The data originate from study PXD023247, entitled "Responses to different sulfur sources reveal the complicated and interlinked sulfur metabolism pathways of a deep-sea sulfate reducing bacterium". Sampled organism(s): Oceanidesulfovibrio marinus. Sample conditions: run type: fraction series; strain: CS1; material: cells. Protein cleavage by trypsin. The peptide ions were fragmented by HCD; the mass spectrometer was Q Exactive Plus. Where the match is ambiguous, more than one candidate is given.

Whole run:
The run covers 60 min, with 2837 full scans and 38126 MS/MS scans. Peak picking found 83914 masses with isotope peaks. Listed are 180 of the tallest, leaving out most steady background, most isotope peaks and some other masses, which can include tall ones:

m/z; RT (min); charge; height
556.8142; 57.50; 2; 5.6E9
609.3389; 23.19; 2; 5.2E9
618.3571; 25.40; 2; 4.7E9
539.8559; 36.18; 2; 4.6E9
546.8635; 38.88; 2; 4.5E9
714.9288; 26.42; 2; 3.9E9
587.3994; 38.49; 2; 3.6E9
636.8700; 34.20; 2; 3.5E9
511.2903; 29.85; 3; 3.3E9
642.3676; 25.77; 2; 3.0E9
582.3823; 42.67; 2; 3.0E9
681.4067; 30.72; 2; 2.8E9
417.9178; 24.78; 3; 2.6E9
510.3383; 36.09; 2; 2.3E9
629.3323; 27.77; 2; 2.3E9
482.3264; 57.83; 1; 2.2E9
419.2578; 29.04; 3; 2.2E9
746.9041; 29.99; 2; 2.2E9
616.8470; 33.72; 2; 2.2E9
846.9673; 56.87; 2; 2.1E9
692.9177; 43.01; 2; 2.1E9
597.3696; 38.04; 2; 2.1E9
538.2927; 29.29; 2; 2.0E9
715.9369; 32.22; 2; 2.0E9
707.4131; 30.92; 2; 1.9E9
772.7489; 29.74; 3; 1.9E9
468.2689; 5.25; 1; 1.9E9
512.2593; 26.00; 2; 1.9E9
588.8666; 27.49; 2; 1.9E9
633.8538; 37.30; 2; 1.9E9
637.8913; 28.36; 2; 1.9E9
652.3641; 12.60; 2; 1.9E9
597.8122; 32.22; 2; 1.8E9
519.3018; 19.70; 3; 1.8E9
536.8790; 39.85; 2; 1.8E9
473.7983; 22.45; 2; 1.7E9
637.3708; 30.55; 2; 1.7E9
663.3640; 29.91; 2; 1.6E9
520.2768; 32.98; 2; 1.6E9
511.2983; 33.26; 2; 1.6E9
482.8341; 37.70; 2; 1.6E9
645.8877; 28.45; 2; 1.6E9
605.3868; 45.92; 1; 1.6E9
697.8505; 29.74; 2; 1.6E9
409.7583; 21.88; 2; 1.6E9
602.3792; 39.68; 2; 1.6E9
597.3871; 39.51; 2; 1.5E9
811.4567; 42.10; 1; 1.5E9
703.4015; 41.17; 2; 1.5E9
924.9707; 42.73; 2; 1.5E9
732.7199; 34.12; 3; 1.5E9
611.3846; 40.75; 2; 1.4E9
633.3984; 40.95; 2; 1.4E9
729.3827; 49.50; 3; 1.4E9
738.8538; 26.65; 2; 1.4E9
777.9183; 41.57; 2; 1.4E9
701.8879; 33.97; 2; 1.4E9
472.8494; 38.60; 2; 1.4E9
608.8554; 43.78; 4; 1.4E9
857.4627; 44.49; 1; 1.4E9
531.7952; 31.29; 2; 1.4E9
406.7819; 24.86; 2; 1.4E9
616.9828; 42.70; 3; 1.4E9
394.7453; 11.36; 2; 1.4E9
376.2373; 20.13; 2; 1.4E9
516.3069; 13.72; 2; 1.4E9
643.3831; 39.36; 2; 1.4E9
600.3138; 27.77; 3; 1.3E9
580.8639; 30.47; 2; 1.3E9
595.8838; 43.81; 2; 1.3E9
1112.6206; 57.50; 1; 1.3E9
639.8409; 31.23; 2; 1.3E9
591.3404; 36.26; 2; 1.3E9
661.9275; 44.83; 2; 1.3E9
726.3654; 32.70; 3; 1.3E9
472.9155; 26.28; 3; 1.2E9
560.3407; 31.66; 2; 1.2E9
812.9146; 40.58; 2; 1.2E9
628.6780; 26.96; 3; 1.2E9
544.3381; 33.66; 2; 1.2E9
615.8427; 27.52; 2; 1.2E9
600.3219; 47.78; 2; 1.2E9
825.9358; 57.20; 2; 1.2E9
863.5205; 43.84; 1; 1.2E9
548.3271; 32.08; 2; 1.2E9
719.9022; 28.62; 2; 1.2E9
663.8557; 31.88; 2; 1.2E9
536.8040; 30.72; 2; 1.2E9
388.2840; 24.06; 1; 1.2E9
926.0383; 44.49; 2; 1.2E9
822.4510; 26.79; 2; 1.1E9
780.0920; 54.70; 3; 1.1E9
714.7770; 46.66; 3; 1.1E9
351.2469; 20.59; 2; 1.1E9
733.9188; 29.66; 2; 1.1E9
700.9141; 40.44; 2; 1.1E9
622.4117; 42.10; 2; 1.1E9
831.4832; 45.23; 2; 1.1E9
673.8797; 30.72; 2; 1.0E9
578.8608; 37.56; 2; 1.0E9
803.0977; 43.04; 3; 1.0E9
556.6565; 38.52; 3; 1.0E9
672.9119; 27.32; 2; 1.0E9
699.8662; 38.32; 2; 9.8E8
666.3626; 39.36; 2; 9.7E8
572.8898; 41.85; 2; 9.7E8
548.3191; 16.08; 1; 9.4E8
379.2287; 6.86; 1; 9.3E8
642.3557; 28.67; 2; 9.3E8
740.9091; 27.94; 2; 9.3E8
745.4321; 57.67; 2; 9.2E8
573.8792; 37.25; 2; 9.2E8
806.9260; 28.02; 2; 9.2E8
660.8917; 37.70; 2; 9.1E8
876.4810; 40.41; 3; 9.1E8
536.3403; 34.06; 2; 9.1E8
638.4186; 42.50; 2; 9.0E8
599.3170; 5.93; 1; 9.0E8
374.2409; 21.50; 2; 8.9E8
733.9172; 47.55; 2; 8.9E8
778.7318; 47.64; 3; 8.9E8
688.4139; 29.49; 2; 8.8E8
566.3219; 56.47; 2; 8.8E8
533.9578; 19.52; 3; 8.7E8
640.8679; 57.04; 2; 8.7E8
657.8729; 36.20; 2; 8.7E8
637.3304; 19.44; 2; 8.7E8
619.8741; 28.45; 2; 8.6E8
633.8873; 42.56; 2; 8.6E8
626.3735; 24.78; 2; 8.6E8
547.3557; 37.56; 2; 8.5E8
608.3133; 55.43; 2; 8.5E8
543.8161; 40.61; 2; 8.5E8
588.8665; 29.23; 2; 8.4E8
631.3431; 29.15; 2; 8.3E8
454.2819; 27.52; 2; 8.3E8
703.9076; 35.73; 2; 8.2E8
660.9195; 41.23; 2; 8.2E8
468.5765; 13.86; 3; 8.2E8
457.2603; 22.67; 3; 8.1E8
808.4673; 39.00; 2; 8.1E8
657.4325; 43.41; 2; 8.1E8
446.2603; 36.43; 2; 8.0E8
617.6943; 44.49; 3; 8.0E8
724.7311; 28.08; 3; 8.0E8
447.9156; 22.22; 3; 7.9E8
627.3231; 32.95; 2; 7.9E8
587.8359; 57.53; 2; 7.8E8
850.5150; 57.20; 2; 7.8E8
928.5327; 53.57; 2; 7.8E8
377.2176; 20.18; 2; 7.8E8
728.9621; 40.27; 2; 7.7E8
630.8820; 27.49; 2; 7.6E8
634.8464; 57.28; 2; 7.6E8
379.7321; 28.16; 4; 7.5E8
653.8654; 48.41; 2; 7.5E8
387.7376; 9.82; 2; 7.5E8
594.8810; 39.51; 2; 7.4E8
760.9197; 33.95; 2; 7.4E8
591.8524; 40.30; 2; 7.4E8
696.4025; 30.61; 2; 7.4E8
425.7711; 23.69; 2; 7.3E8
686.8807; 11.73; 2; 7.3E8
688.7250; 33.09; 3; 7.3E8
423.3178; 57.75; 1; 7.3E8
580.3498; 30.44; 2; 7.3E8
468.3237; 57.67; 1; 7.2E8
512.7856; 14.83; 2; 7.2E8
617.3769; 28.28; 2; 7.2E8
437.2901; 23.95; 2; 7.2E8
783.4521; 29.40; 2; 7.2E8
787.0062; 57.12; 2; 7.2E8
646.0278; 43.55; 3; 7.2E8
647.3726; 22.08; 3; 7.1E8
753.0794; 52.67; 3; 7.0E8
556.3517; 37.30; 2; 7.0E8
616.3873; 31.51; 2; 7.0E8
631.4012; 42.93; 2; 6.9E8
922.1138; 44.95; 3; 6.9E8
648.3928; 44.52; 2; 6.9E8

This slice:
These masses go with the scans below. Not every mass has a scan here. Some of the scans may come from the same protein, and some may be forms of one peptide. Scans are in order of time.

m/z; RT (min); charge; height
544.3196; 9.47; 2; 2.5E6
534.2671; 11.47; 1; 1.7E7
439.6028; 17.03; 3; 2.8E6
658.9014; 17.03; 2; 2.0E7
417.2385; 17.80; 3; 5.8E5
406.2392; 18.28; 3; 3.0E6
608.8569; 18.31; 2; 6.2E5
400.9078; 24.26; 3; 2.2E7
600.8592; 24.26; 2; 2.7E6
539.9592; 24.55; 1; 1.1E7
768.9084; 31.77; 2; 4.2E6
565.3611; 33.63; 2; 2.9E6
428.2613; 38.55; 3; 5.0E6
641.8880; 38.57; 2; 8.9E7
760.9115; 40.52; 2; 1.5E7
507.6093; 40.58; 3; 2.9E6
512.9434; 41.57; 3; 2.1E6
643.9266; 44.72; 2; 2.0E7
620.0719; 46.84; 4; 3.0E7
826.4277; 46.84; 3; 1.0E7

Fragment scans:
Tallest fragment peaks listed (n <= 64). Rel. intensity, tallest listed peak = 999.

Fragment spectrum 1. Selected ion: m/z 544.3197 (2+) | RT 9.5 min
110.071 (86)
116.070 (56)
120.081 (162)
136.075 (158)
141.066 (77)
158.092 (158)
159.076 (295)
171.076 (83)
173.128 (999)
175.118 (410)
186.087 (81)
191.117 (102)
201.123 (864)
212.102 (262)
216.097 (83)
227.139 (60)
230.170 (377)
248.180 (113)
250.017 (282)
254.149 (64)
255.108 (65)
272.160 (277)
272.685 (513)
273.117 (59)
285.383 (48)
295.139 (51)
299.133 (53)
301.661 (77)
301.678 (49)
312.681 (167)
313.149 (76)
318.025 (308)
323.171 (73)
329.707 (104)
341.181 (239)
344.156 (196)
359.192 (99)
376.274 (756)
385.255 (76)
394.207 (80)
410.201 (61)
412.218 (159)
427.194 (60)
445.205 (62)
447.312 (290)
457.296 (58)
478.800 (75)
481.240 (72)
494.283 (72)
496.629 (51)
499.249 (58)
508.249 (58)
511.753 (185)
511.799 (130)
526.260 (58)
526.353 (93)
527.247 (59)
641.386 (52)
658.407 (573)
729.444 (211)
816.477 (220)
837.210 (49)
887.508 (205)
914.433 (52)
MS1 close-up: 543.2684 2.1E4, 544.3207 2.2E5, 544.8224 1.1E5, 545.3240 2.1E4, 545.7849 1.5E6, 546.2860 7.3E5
Assigned peaks: 376.274 (y1+) | 447.312 (y2+) | 658.407 (y4+) | 329.707 (y4++) | 729.444 (y5+) | 816.477 (y6+) | 887.508 (y7+) | 201.123 (b2+) | 272.160 (b3+) | 359.192 (b4+) | 526.353 (y3-H2O+) | 641.386 (y4-NH3+) | 254.149 (b3-H2O+) | 341.181 (b4-H2O+) | 412.218 (b5-H2O+) | 526.260 (b6-H2O+) | 527.247 (b6-NH3+) | 173.128 (a2+) | 141.066 (int. AS-H2O) | 158.092 (int. AN-CO) | 159.076 (int. AS) | 186.087 (int. AN) | 212.102 (int. NP) | 255.108 (int. SAN-H2O) | 273.117 (int. SAN) | 344.156 (int. ASAN) | 230.170 (tag ion)
ID: TVASANPAK[TMT6plex] - 99%
Source protein: Universal stress protein (DQK91_17600, A0A6P1ZC84)

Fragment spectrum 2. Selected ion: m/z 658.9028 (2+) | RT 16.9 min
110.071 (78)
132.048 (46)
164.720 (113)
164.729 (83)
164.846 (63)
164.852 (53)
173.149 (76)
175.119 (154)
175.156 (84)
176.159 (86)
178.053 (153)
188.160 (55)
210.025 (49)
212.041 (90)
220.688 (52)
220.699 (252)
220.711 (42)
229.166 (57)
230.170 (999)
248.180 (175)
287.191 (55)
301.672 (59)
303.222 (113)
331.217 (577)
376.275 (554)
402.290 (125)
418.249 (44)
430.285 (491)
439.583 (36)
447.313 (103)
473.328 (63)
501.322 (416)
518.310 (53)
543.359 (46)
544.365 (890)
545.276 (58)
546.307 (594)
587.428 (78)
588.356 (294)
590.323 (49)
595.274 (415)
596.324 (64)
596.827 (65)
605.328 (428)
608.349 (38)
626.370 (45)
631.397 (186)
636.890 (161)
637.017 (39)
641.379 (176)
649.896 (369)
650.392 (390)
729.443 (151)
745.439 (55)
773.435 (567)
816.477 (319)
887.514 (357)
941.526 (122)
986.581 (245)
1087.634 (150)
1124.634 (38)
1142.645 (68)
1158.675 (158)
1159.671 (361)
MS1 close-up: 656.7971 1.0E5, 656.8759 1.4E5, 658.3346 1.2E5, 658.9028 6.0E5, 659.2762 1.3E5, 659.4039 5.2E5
Relative to scan 1, this peptide measures about 229.17 Da heavier. The peaks in common include scan 1's y1+, y2+, y5+, y6+ and y7+. Moved by the same mass: scan 1's b2+ to 430.285, b3+ to 501.322, b4+ to 588.356.
Assigned peaks: 376.275 (y1+) | 447.313 (y2+) | 544.365 (y3+) | 729.443 (y5+) | 816.477 (y6+) | 887.514 (y7+) | 986.581 (y8+) | 331.217 (b1+) | 430.285 (b2+) | 501.322 (b3+) | 588.356 (b4+) | 773.435 (b6+) | 941.526 (b8+) | 641.379 (b5-H2O+) | 303.222 (a1+) | 402.290 (a2+) | 473.328 (a3+) | 745.439 (a6+) | 649.896 (p-H2O++) | 650.392 (p-NH3++) | 230.170 (tag ion)
ID: [TMT6plex]-TVASANPAK[TMT6plex] - 99%
Source protein: Universal stress protein (DQK91_17600, A0A6P1ZC84)

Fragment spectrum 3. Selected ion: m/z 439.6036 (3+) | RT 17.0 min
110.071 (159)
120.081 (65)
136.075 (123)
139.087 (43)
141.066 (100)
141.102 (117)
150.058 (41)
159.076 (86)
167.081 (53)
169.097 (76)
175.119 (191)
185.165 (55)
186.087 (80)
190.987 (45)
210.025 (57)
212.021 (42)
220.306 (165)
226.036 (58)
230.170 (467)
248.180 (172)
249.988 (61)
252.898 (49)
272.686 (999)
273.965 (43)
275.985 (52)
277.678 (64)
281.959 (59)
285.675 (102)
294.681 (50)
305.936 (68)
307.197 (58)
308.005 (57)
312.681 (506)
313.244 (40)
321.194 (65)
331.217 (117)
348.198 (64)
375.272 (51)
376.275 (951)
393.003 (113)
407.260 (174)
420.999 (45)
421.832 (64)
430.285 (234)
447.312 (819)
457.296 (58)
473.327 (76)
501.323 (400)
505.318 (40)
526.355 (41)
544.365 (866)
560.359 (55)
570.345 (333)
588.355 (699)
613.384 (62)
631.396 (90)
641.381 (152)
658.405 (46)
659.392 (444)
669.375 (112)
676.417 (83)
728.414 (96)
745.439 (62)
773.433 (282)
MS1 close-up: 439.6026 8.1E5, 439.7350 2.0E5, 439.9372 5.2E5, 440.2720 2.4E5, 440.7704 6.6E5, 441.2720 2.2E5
The same neutral mass as scan 2, at another charge and at about the same time. Shared peaks include scan 2's b1+, b2+, b3+, b4+, b6+, y1+, y2+ and y3+.
Assigned peaks: 376.275 (y1+) | 447.312 (y2+) | 544.365 (y3+) | 272.686 (y3++) | 658.405 (y4+) | 331.217 (b1+) | 430.285 (b2+) | 501.323 (b3+) | 588.355 (b4+) | 659.392 (b5+) | 773.433 (b6+) | 526.355 (y3-H2O+) | 321.194 (y4-NH3++) | 570.345 (b4-H2O+) | 641.381 (b5-H2O+) | 473.327 (a3+) | 560.359 (a4+) | 631.396 (a5+) | 745.439 (a6+) | 141.066 (int. AS-H2O) | 141.102 (int. PA-CO) | 159.076 (int. AS) | 169.097 (int. PA) | 186.087 (int. AN) | 230.170 (tag ion)
ID: [TMT6plex]-TVASANPAK[TMT6plex] - 99%
Source protein: Universal stress protein (DQK91_17600, A0A6P1ZC84)

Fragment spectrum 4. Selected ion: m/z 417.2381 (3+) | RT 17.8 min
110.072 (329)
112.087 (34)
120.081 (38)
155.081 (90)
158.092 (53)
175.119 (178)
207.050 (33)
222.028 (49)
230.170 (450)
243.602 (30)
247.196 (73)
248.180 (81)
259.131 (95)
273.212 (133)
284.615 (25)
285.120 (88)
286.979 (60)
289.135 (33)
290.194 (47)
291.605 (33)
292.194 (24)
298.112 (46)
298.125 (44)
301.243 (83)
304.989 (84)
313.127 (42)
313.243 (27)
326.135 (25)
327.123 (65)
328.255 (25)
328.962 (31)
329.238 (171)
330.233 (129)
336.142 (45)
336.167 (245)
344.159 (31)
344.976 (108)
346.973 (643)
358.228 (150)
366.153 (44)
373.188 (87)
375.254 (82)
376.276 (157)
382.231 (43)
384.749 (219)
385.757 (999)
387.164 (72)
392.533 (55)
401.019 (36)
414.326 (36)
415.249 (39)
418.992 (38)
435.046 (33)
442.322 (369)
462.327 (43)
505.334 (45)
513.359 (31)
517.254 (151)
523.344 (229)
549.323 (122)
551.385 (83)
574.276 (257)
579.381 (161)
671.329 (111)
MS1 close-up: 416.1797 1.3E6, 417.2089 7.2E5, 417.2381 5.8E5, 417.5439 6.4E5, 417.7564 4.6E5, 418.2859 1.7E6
Assigned peaks: 175.119 (y1+) | 517.254 (y4+) | 259.131 (y4++) | 574.276 (y5+) | 671.329 (y6+) | 336.167 (y6++) | 329.238 (b1+) | 442.322 (b2+) | 579.381 (b3+) | 290.194 (b3++) | 158.092 (y1-NH3+) | 358.228 (b5-H2O++) | 301.243 (a1+) | 414.326 (a2+) | 551.385 (a3+) | 110.072 (Imm-H) | 112.087 (Imm-R-NH3) | 230.170 (tag ion)
ID: [TMT6plex]-VLHPGPMNR - 98%
Source protein: Aspartate carbamoyltransferase (pyrB, A0ABX6NJ78)

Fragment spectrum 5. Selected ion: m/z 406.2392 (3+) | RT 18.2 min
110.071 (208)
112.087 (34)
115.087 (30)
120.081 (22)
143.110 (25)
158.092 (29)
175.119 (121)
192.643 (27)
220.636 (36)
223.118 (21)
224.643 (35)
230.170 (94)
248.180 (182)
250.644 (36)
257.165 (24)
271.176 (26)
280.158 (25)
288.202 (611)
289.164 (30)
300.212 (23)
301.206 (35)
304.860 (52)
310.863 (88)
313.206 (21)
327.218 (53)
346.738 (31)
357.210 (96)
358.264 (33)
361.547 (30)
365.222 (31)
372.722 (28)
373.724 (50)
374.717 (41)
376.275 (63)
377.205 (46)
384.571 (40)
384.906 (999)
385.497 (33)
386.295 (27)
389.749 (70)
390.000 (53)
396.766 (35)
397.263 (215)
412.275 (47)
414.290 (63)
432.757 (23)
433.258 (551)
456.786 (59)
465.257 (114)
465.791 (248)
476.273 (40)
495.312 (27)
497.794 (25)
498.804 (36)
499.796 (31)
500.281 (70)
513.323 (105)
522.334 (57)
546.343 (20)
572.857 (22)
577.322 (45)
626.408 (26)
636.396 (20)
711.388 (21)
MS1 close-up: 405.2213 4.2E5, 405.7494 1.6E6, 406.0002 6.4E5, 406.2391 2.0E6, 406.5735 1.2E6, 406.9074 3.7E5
Assigned peaks: 175.119 (y1+) | 288.202 (y2+) | 500.281 (y4+) | 250.644 (y4++) | 301.206 (b1+) | 414.290 (b2+) | 465.257 (b6++) | 158.092 (y1-NH3+) | 271.176 (y2-NH3+) | 386.295 (a2+) | 384.906 (p-CH4SO+++) | 112.087 (Imm-R-NH3) | 230.170 (tag ion)
ID: [TMT6plex]-ALM[Oxidation]RPDLR - 98%
Source protein: Formylmethanofuran dehydrogenase (DQK91_11175, A0A6P1ZH80)

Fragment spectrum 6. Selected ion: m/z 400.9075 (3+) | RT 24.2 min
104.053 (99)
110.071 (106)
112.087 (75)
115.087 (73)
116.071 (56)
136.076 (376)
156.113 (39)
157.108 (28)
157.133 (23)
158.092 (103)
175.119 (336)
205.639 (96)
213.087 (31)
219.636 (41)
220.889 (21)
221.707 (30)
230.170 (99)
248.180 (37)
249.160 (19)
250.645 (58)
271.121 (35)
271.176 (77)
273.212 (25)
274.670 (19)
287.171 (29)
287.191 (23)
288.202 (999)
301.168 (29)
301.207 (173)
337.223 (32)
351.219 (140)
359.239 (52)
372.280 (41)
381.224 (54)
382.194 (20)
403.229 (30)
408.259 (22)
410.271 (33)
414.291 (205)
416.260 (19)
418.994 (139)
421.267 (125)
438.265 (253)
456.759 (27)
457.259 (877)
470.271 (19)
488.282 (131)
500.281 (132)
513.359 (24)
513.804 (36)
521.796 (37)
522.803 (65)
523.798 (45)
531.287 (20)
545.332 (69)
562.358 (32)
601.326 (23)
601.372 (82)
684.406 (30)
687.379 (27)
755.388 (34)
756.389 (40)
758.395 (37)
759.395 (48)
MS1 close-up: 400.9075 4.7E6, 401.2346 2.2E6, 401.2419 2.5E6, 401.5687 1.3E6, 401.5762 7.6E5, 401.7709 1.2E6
Against scan 5, this peptide measures about 16.00 Da lighter. Shared peaks include that scan's b1+, b2+, y1+, y2+, y4+ and y4++. Shifted by that mass, divided by the ion's charge: scan 5's b6++ to 457.259.
Assigned peaks: 175.119 (y1+) | 288.202 (y2+) | 403.229 (y3+) | 500.281 (y4+) | 250.645 (y4++) | 301.207 (b1+) | 414.291 (b2+) | 545.332 (b3+) | 351.219 (b4++) | 457.259 (b6++) | 513.804 (b7++) | 157.108 (y1-H2O+) | 158.092 (y1-NH3+) | 271.176 (y2-NH3+) | 684.406 (b4-NH3+) | 273.212 (a1+) | 213.087 (int. PD) | 104.053 (Imm-M) | 112.087 (Imm-R-NH3) | 230.170 (tag ion)
ID: [TMT6plex]-ALMRPDLR - 99%
Source protein: Formylmethanofuran dehydrogenase (DQK91_11175, A0A6P1ZH80)

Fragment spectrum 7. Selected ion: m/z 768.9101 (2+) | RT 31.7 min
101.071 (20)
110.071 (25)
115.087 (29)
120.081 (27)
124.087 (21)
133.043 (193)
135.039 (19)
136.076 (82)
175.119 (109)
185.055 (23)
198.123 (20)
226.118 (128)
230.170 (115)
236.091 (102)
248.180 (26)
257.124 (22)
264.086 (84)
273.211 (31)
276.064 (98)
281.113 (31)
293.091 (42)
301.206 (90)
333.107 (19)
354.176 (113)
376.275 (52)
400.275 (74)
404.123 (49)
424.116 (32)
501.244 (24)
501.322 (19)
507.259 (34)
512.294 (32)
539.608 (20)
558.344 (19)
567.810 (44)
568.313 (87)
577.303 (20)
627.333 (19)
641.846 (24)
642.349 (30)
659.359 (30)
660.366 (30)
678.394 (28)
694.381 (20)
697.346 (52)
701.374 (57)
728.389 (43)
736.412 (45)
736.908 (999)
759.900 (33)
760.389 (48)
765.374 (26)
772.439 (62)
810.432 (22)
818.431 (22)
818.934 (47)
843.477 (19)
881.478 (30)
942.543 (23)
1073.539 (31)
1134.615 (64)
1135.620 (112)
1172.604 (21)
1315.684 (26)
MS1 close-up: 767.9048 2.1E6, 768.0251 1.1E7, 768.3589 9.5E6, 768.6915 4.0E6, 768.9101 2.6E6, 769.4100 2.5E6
Assigned peaks: 175.119 (y1+) | 765.374 (y6+) | 301.206 (b1+) | 400.275 (b2+) | 501.322 (b3+) | 558.344 (b4+) | 772.439 (b6+) | 843.477 (b7+) | 942.543 (b8+) | 701.374 (y6-CH4SO+) | 1073.539 (y10-CH4SO+) | 1172.604 (y11-CH4SO+) | 273.211 (a1+) | 736.908 (p-CH4SO++) | 759.900 (p-H2O++) | 760.389 (p-NH3++) | 133.043 (Imm-C(cam)) | 230.170 (tag ion)
ID: [TMT6plex]-AVTGVDAVM[Oxidation]C[Carbamidomethyl]LR - 90%
Source protein: Aspartate carbamoyltransferase (pyrB, A0ABX6NJ78)

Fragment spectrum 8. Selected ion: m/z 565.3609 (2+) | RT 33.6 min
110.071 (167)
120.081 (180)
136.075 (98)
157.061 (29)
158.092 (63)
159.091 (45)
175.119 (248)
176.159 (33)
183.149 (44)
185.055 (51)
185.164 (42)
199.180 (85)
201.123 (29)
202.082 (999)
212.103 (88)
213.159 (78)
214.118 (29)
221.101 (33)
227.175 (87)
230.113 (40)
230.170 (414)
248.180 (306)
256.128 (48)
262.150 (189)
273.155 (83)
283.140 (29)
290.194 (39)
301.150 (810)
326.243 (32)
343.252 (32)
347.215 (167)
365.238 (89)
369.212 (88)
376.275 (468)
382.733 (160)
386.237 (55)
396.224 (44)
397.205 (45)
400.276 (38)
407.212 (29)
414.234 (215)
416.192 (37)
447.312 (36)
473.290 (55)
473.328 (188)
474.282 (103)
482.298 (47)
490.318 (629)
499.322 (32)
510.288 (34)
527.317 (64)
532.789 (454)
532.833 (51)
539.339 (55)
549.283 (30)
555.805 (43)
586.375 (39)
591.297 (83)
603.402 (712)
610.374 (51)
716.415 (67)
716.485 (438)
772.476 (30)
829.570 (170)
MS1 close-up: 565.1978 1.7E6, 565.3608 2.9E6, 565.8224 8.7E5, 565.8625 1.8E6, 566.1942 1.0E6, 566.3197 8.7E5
Assigned peaks: 376.275 (y1+) | 490.318 (y2+) | 603.402 (y3+) | 716.485 (y4+) | 829.570 (y5+) | 202.082 (b2+) | 301.150 (b3+) | 414.234 (b4+) | 527.317 (b5+) | 473.290 (y2-NH3+) | 586.375 (y3-NH3+) | 185.055 (b2-NH3+) | 283.140 (b3-H2O+) | 396.224 (b4-H2O+) | 397.205 (b4-NH3+) | 510.288 (b5-NH3+) | 273.155 (a3+) | 386.237 (a4+) | 499.322 (a5+) | 185.164 (int. VL-CO) | 199.180 (int. LL-CO) | 213.159 (int. VL) | 214.118 (int. NV) | 227.175 (int. LL) | 326.243 (int. VLL) | 230.170 (tag ion)
ID: SNVLLLNK[TMT6plex] - 99%
Source protein: Aspartate carbamoyltransferase (pyrB, A0ABX6NJ78)

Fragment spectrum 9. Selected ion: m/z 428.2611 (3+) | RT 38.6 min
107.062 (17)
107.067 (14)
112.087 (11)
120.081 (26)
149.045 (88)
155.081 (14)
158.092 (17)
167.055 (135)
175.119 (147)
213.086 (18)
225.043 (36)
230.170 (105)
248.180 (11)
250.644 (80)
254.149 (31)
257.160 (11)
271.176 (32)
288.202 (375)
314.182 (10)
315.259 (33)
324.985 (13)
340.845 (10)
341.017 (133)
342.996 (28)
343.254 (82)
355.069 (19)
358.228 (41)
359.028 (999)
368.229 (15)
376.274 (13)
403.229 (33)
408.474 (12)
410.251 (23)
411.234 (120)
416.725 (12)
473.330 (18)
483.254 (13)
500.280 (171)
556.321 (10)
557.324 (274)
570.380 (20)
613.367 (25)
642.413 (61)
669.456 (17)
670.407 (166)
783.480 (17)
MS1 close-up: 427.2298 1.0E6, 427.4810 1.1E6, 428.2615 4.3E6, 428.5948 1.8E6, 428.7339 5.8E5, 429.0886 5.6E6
Assigned peaks: 175.119 (y1+) | 288.202 (y2+) | 403.229 (y3+) | 500.280 (y4+) | 250.644 (y4++) | 613.367 (y5+) | 358.228 (b1+) | 557.324 (b4+) | 670.407 (b5+) | 158.092 (y1-NH3+) | 271.176 (y2-NH3+) | 483.254 (y4-NH3+) | 642.413 (a5+) | 112.087 (Imm-R-NH3) | 230.170 (tag ion)
ID: [TMT6plex]-QAAGLLPDLR - 99%
Source protein: Aspartate carbamoyltransferase (pyrB, A0ABX6NJ78)

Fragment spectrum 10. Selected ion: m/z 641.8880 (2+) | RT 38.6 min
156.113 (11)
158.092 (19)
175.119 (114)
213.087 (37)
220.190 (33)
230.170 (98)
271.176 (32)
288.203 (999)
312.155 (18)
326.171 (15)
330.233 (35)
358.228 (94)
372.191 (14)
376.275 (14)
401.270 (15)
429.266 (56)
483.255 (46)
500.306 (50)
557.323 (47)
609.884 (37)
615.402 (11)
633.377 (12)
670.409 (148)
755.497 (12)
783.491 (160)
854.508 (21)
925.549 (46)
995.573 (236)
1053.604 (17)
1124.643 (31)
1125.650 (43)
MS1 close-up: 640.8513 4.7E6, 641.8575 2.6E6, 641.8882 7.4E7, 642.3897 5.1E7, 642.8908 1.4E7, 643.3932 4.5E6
The same neutral mass as scan 9, at another charge and at about the same time. Shared peaks include that scan's b1+, b4+, b5+, y1+ and y2+.
Assigned peaks: 175.119 (y1+) | 288.203 (y2+) | 854.508 (y8+) | 925.549 (y9+) | 358.228 (b1+) | 429.266 (b2+) | 500.306 (b3+) | 557.323 (b4+) | 670.409 (b5+) | 783.491 (b6+) | 995.573 (b8+) | 158.092 (y1-NH3+) | 271.176 (y2-NH3+) | 483.255 (y4-NH3+) | 330.233 (a1+) | 401.270 (a2+) | 755.497 (a6+) | 633.377 (p-NH3++) | 213.087 (int. PD) | 326.171 (int. LPD) | 230.170 (tag ion)
ID: [TMT6plex]-QAAGLLPDLR - 99%
Source protein: Aspartate carbamoyltransferase (pyrB, A0ABX6NJ78)

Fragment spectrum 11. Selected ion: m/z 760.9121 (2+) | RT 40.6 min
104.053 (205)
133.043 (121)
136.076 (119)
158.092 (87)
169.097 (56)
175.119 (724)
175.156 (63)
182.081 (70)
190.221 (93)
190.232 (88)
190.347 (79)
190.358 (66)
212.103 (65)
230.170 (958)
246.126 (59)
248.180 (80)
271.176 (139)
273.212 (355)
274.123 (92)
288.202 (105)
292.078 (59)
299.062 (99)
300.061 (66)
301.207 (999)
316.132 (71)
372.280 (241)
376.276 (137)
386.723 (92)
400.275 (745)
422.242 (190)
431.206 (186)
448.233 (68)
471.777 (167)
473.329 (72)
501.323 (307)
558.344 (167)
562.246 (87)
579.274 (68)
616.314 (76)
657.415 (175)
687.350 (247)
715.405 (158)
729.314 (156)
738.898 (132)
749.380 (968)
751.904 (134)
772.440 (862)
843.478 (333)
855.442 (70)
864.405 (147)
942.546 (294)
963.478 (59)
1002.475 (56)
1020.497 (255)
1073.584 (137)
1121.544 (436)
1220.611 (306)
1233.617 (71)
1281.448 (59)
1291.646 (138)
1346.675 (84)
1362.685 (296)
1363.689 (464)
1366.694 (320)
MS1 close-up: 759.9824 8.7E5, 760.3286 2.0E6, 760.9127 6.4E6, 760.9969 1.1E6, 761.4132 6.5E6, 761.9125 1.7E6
Compared with scan 7, this peptide measures about 16.00 Da lighter. The peaks in common include that scan's b1+, b2+, b3+, b4+, b6+, b7+, b8+ and y1+. Shifted by that mass: that scan's y6+ to 749.380.
Assigned peaks: 175.119 (y1+) | 288.202 (y2+) | 448.233 (y3+) | 579.274 (y4+) | 749.380 (y6+) | 864.405 (y7+) | 963.478 (y8+) | 1020.497 (y9+) | 1121.544 (y10+) | 1220.611 (y11+) | 301.207 (b1+) | 400.275 (b2+) | 501.323 (b3+) | 558.344 (b4+) | 657.415 (b5+) | 772.440 (b6+) | 843.478 (b7+) | 942.546 (b8+) | 1073.584 (b9+) | 1233.617 (b10+) | 158.092 (y1-NH3+) | 271.176 (y2-NH3+) | 431.206 (y3-NH3+) | 562.246 (y4-NH3+) | 273.212 (a1+) | 372.280 (a2+) | 473.329 (a3+) | 751.904 (p-H2O++) | 246.126 (int. C[Carbamidomethyl]L-CO) | 274.123 (int. C[Carbamidomethyl]L) | 292.078 (int. MC[Carbamidomethyl]) | 104.053 (Imm-M) | 133.043 (Imm-C(cam)) | 230.170 (tag ion)
ID: [TMT6plex]-AVTGVDAVMC[Carbamidomethyl]LR - 99%
Source protein: Aspartate carbamoyltransferase (pyrB, A0ABX6NJ78)

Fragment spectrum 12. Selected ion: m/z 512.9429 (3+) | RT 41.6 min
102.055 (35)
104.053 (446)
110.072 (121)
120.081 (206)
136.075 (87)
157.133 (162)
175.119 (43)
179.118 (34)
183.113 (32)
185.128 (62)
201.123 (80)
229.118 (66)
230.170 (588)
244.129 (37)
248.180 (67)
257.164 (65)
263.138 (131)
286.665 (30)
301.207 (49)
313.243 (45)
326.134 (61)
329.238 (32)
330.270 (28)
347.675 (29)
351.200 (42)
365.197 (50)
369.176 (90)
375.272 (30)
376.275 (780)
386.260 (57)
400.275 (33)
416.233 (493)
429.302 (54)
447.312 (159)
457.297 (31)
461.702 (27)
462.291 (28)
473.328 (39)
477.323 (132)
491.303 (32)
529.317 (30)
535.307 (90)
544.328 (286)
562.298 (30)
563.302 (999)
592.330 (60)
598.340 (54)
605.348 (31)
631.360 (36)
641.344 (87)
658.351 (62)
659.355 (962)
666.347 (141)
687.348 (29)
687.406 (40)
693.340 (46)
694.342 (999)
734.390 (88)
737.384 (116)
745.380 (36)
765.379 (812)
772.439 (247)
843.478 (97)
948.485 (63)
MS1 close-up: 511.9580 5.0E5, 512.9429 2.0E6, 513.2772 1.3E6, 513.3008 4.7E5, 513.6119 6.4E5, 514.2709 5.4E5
Same neutral mass as scan 7, in a different charge state, but 10 min later. The peaks in common include that scan's b1+, b2+, b6+, b7+, y1+ and y6+.
Assigned peaks: 175.119 (y1+) | 694.342 (y5+) | 347.675 (y5++) | 765.379 (y6+) | 301.207 (b1+) | 400.275 (b2+) | 772.439 (b6+) | 843.478 (b7+) | 473.328 (a3+) | 104.053 (Imm-M) | 230.170 (tag ion)
ID: [TMT6plex]-AVTGVDAVM[Oxidation]C[Carbamidomethyl]LR - 80%
Source protein: Aspartate carbamoyltransferase (pyrB, A0ABX6NJ78), if the peptide is right

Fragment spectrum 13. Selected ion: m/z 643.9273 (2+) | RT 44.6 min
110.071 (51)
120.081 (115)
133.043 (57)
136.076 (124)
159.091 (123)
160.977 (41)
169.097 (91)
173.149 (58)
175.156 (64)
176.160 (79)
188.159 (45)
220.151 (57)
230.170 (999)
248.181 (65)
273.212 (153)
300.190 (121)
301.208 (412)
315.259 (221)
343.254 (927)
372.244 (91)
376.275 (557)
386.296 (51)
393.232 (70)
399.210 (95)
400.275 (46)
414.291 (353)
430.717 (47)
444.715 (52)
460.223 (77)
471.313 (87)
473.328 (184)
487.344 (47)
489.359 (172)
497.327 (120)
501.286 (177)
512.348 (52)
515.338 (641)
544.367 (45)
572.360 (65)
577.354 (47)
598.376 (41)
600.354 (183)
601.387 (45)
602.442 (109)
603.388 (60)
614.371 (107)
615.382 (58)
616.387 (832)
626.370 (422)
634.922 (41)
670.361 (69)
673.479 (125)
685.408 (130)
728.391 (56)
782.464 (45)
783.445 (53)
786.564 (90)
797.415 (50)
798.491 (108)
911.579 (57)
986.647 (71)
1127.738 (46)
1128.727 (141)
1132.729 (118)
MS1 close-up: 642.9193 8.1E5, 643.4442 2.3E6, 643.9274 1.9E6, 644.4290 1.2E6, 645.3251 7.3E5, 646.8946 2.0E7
Assigned peaks: 376.275 (y1+) | 489.359 (y2+) | 602.442 (y3+) | 673.479 (y4+) | 786.564 (y5+) | 986.647 (y7+) | 301.208 (b1+) | 372.244 (b2+) | 501.286 (b3+) | 614.371 (b4+) | 685.408 (b5+) | 798.491 (b6+) | 911.579 (b7+) | 273.212 (a1+) | 634.922 (p-H2O++) | 230.170 (tag ion)
ID: [TMT6plex]-AAELALLK[TMT6plex] - 99%
Source protein: Formylmethanofuran dehydrogenase (DQK91_11175, A0A6P1ZH80)

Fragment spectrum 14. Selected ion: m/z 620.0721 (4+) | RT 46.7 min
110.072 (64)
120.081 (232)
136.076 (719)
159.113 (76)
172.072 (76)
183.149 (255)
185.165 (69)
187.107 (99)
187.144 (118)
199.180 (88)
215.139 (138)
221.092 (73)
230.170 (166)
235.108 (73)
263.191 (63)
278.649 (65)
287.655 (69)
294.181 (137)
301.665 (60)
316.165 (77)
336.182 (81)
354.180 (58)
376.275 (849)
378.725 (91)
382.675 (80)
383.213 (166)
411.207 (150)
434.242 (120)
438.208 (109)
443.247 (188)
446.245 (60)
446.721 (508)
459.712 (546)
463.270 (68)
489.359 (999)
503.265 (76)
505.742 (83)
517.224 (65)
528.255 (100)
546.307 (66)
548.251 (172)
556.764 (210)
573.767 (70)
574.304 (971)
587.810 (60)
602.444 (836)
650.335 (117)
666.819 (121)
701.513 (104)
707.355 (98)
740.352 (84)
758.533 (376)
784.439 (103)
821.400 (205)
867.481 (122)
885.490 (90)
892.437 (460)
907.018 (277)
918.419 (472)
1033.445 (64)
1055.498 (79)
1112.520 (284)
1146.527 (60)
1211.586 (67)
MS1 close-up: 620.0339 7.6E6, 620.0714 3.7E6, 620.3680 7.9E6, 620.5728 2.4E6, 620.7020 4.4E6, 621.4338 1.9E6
Assigned peaks: 383.213 (y3+) | 382.675 (y6++) | 918.419 (y8+) | 459.712 (y8++) | 1033.445 (y9+) | 517.224 (y9++) | 1146.527 (y10+) | 573.767 (y10++) | 666.819 (y12++) | 740.352 (y13++) | 446.245 (b2+) | 574.304 (b3+) | 784.439 (b5+) | 885.490 (b6+) | 867.481 (b6-H2O+) | 546.307 (a3+) | 110.072 (Imm-H) | 120.081 (Imm-F) | 230.170 (tag ion)
ID: [TMT6plex]-ESQPITLFSVLDPGHEDHAR - 99%
Source protein: Universal stress protein (DQK91_17600, A0A6P1ZC84)

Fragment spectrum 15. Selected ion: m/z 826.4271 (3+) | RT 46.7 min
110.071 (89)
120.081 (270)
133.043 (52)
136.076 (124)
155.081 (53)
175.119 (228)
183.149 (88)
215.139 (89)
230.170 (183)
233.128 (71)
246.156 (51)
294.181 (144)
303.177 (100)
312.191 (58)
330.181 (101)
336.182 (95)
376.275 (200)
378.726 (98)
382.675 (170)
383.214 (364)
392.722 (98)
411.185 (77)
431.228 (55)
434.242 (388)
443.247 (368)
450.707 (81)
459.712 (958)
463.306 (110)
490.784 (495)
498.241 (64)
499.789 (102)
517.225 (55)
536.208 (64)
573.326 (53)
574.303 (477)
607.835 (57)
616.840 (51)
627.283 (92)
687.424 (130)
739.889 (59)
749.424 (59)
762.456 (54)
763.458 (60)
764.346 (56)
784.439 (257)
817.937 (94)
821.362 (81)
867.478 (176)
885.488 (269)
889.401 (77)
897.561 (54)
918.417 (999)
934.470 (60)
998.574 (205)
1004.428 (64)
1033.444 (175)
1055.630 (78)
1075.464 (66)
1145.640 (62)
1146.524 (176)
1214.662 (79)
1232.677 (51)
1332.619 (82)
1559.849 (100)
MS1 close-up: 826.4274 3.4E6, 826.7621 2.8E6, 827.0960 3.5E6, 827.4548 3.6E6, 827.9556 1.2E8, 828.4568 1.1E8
The same neutral mass as scan 14, at another charge and at about the same time. Shared peaks include scan 14's b6+, y3+, y6++, y8+, y8++, y9+, y9++ and y10+.
Assigned peaks: 175.119 (y1+) | 246.156 (y2+) | 383.214 (y3+) | 498.241 (y4+) | 627.283 (y5+) | 764.346 (y6+) | 382.675 (y6++) | 821.362 (y7+) | 411.185 (y7++) | 918.417 (y8+) | 459.712 (y8++) | 1033.444 (y9+) | 517.225 (y9++) | 1146.524 (y10+) | 1332.619 (y12+) | 574.303 (b3+) | 784.439 (b5+) | 885.488 (b6+) | 998.574 (b7+) | 1145.640 (b8+) | 1232.677 (b9+) | 1559.849 (b12+) | 450.707 (y8-H2O++) | 867.478 (b6-H2O+) | 1214.662 (b9-H2O+) | 155.081 (int. PG) | 215.139 (int. IT) | 294.181 (int. PIT-H2O) | 312.191 (int. PIT) | 536.208 (int. PGHED) | 110.071 (Imm-H) | 120.081 (Imm-F) | 230.170 (tag ion)
ID: [TMT6plex]-ESQPITLFSVLDPGHEDHAR - 99%
Source protein: Universal stress protein (DQK91_17600, A0A6P1ZC84)

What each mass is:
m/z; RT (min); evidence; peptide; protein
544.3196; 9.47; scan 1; TVASANPAK[TMT6plex]; Universal stress protein (A0A6P1ZC84)
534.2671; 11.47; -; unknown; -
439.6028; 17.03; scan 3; [TMT6plex]-TVASANPAK[TMT6plex]; Universal stress protein (A0A6P1ZC84)
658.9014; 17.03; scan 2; [TMT6plex]-TVASANPAK[TMT6plex]; Universal stress protein (A0A6P1ZC84)
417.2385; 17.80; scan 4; [TMT6plex]-VLHPGPMNR; pyrB
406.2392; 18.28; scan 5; [TMT6plex]-ALM[Oxidation]RPDLR; Formylmethanofuran dehydrogenase (A0A6P1ZH80)
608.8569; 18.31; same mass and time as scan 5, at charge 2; [TMT6plex]-ALM[Oxidation]RPDLR; Formylmethanofuran dehydrogenase (A0A6P1ZH80)
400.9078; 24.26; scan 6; [TMT6plex]-ALMRPDLR; Formylmethanofuran dehydrogenase (A0A6P1ZH80)
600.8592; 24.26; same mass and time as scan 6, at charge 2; [TMT6plex]-ALMRPDLR; Formylmethanofuran dehydrogenase (A0A6P1ZH80)
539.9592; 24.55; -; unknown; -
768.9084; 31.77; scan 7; [TMT6plex]-AVTGVDAVM[Oxidation]C[Carbamidomethyl]LR; pyrB
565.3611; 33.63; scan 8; SNVLLLNK[TMT6plex]; pyrB
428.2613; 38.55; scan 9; [TMT6plex]-QAAGLLPDLR; pyrB
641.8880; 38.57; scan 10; [TMT6plex]-QAAGLLPDLR; pyrB
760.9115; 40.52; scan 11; [TMT6plex]-AVTGVDAVMC[Carbamidomethyl]LR; pyrB
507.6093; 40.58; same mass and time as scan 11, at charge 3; [TMT6plex]-AVTGVDAVMC[Carbamidomethyl]LR; pyrB
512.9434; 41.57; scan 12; [TMT6plex]-AVTGVDAVM[Oxidation]C[Carbamidomethyl]LR (uncertain); pyrB, if the peptide is right
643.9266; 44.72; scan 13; [TMT6plex]-AAELALLK[TMT6plex]; Formylmethanofuran dehydrogenase (A0A6P1ZH80)
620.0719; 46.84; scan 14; [TMT6plex]-ESQPITLFSVLDPGHEDHAR; Universal stress protein (A0A6P1ZC84)
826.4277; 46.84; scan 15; [TMT6plex]-ESQPITLFSVLDPGHEDHAR; Universal stress protein (A0A6P1ZC84)

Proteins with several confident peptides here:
- Scans 1, 2, 3, 14 and 15: 2 peptides of Universal stress protein (DQK91_17600, A0A6P1ZC84). These scans cover residues 179-198 and 224-232 of its 280 residues.
- Scans 4, 7, 8, 9, 10 and 11: 4 peptides of Aspartate carbamoyltransferase (pyrB, A0ABX6NJ78). These scans cover residues 179-186, 218-229, 235-244 and 266-274 of its 319 residues. Scan 12 may belong here too.
- Scans 5, 6 and 13: 2 peptides of Formylmethanofuran dehydrogenase (DQK91_11175, A0A6P1ZH80). These scans cover residues 30-37 and 96-103 of its 203 residues.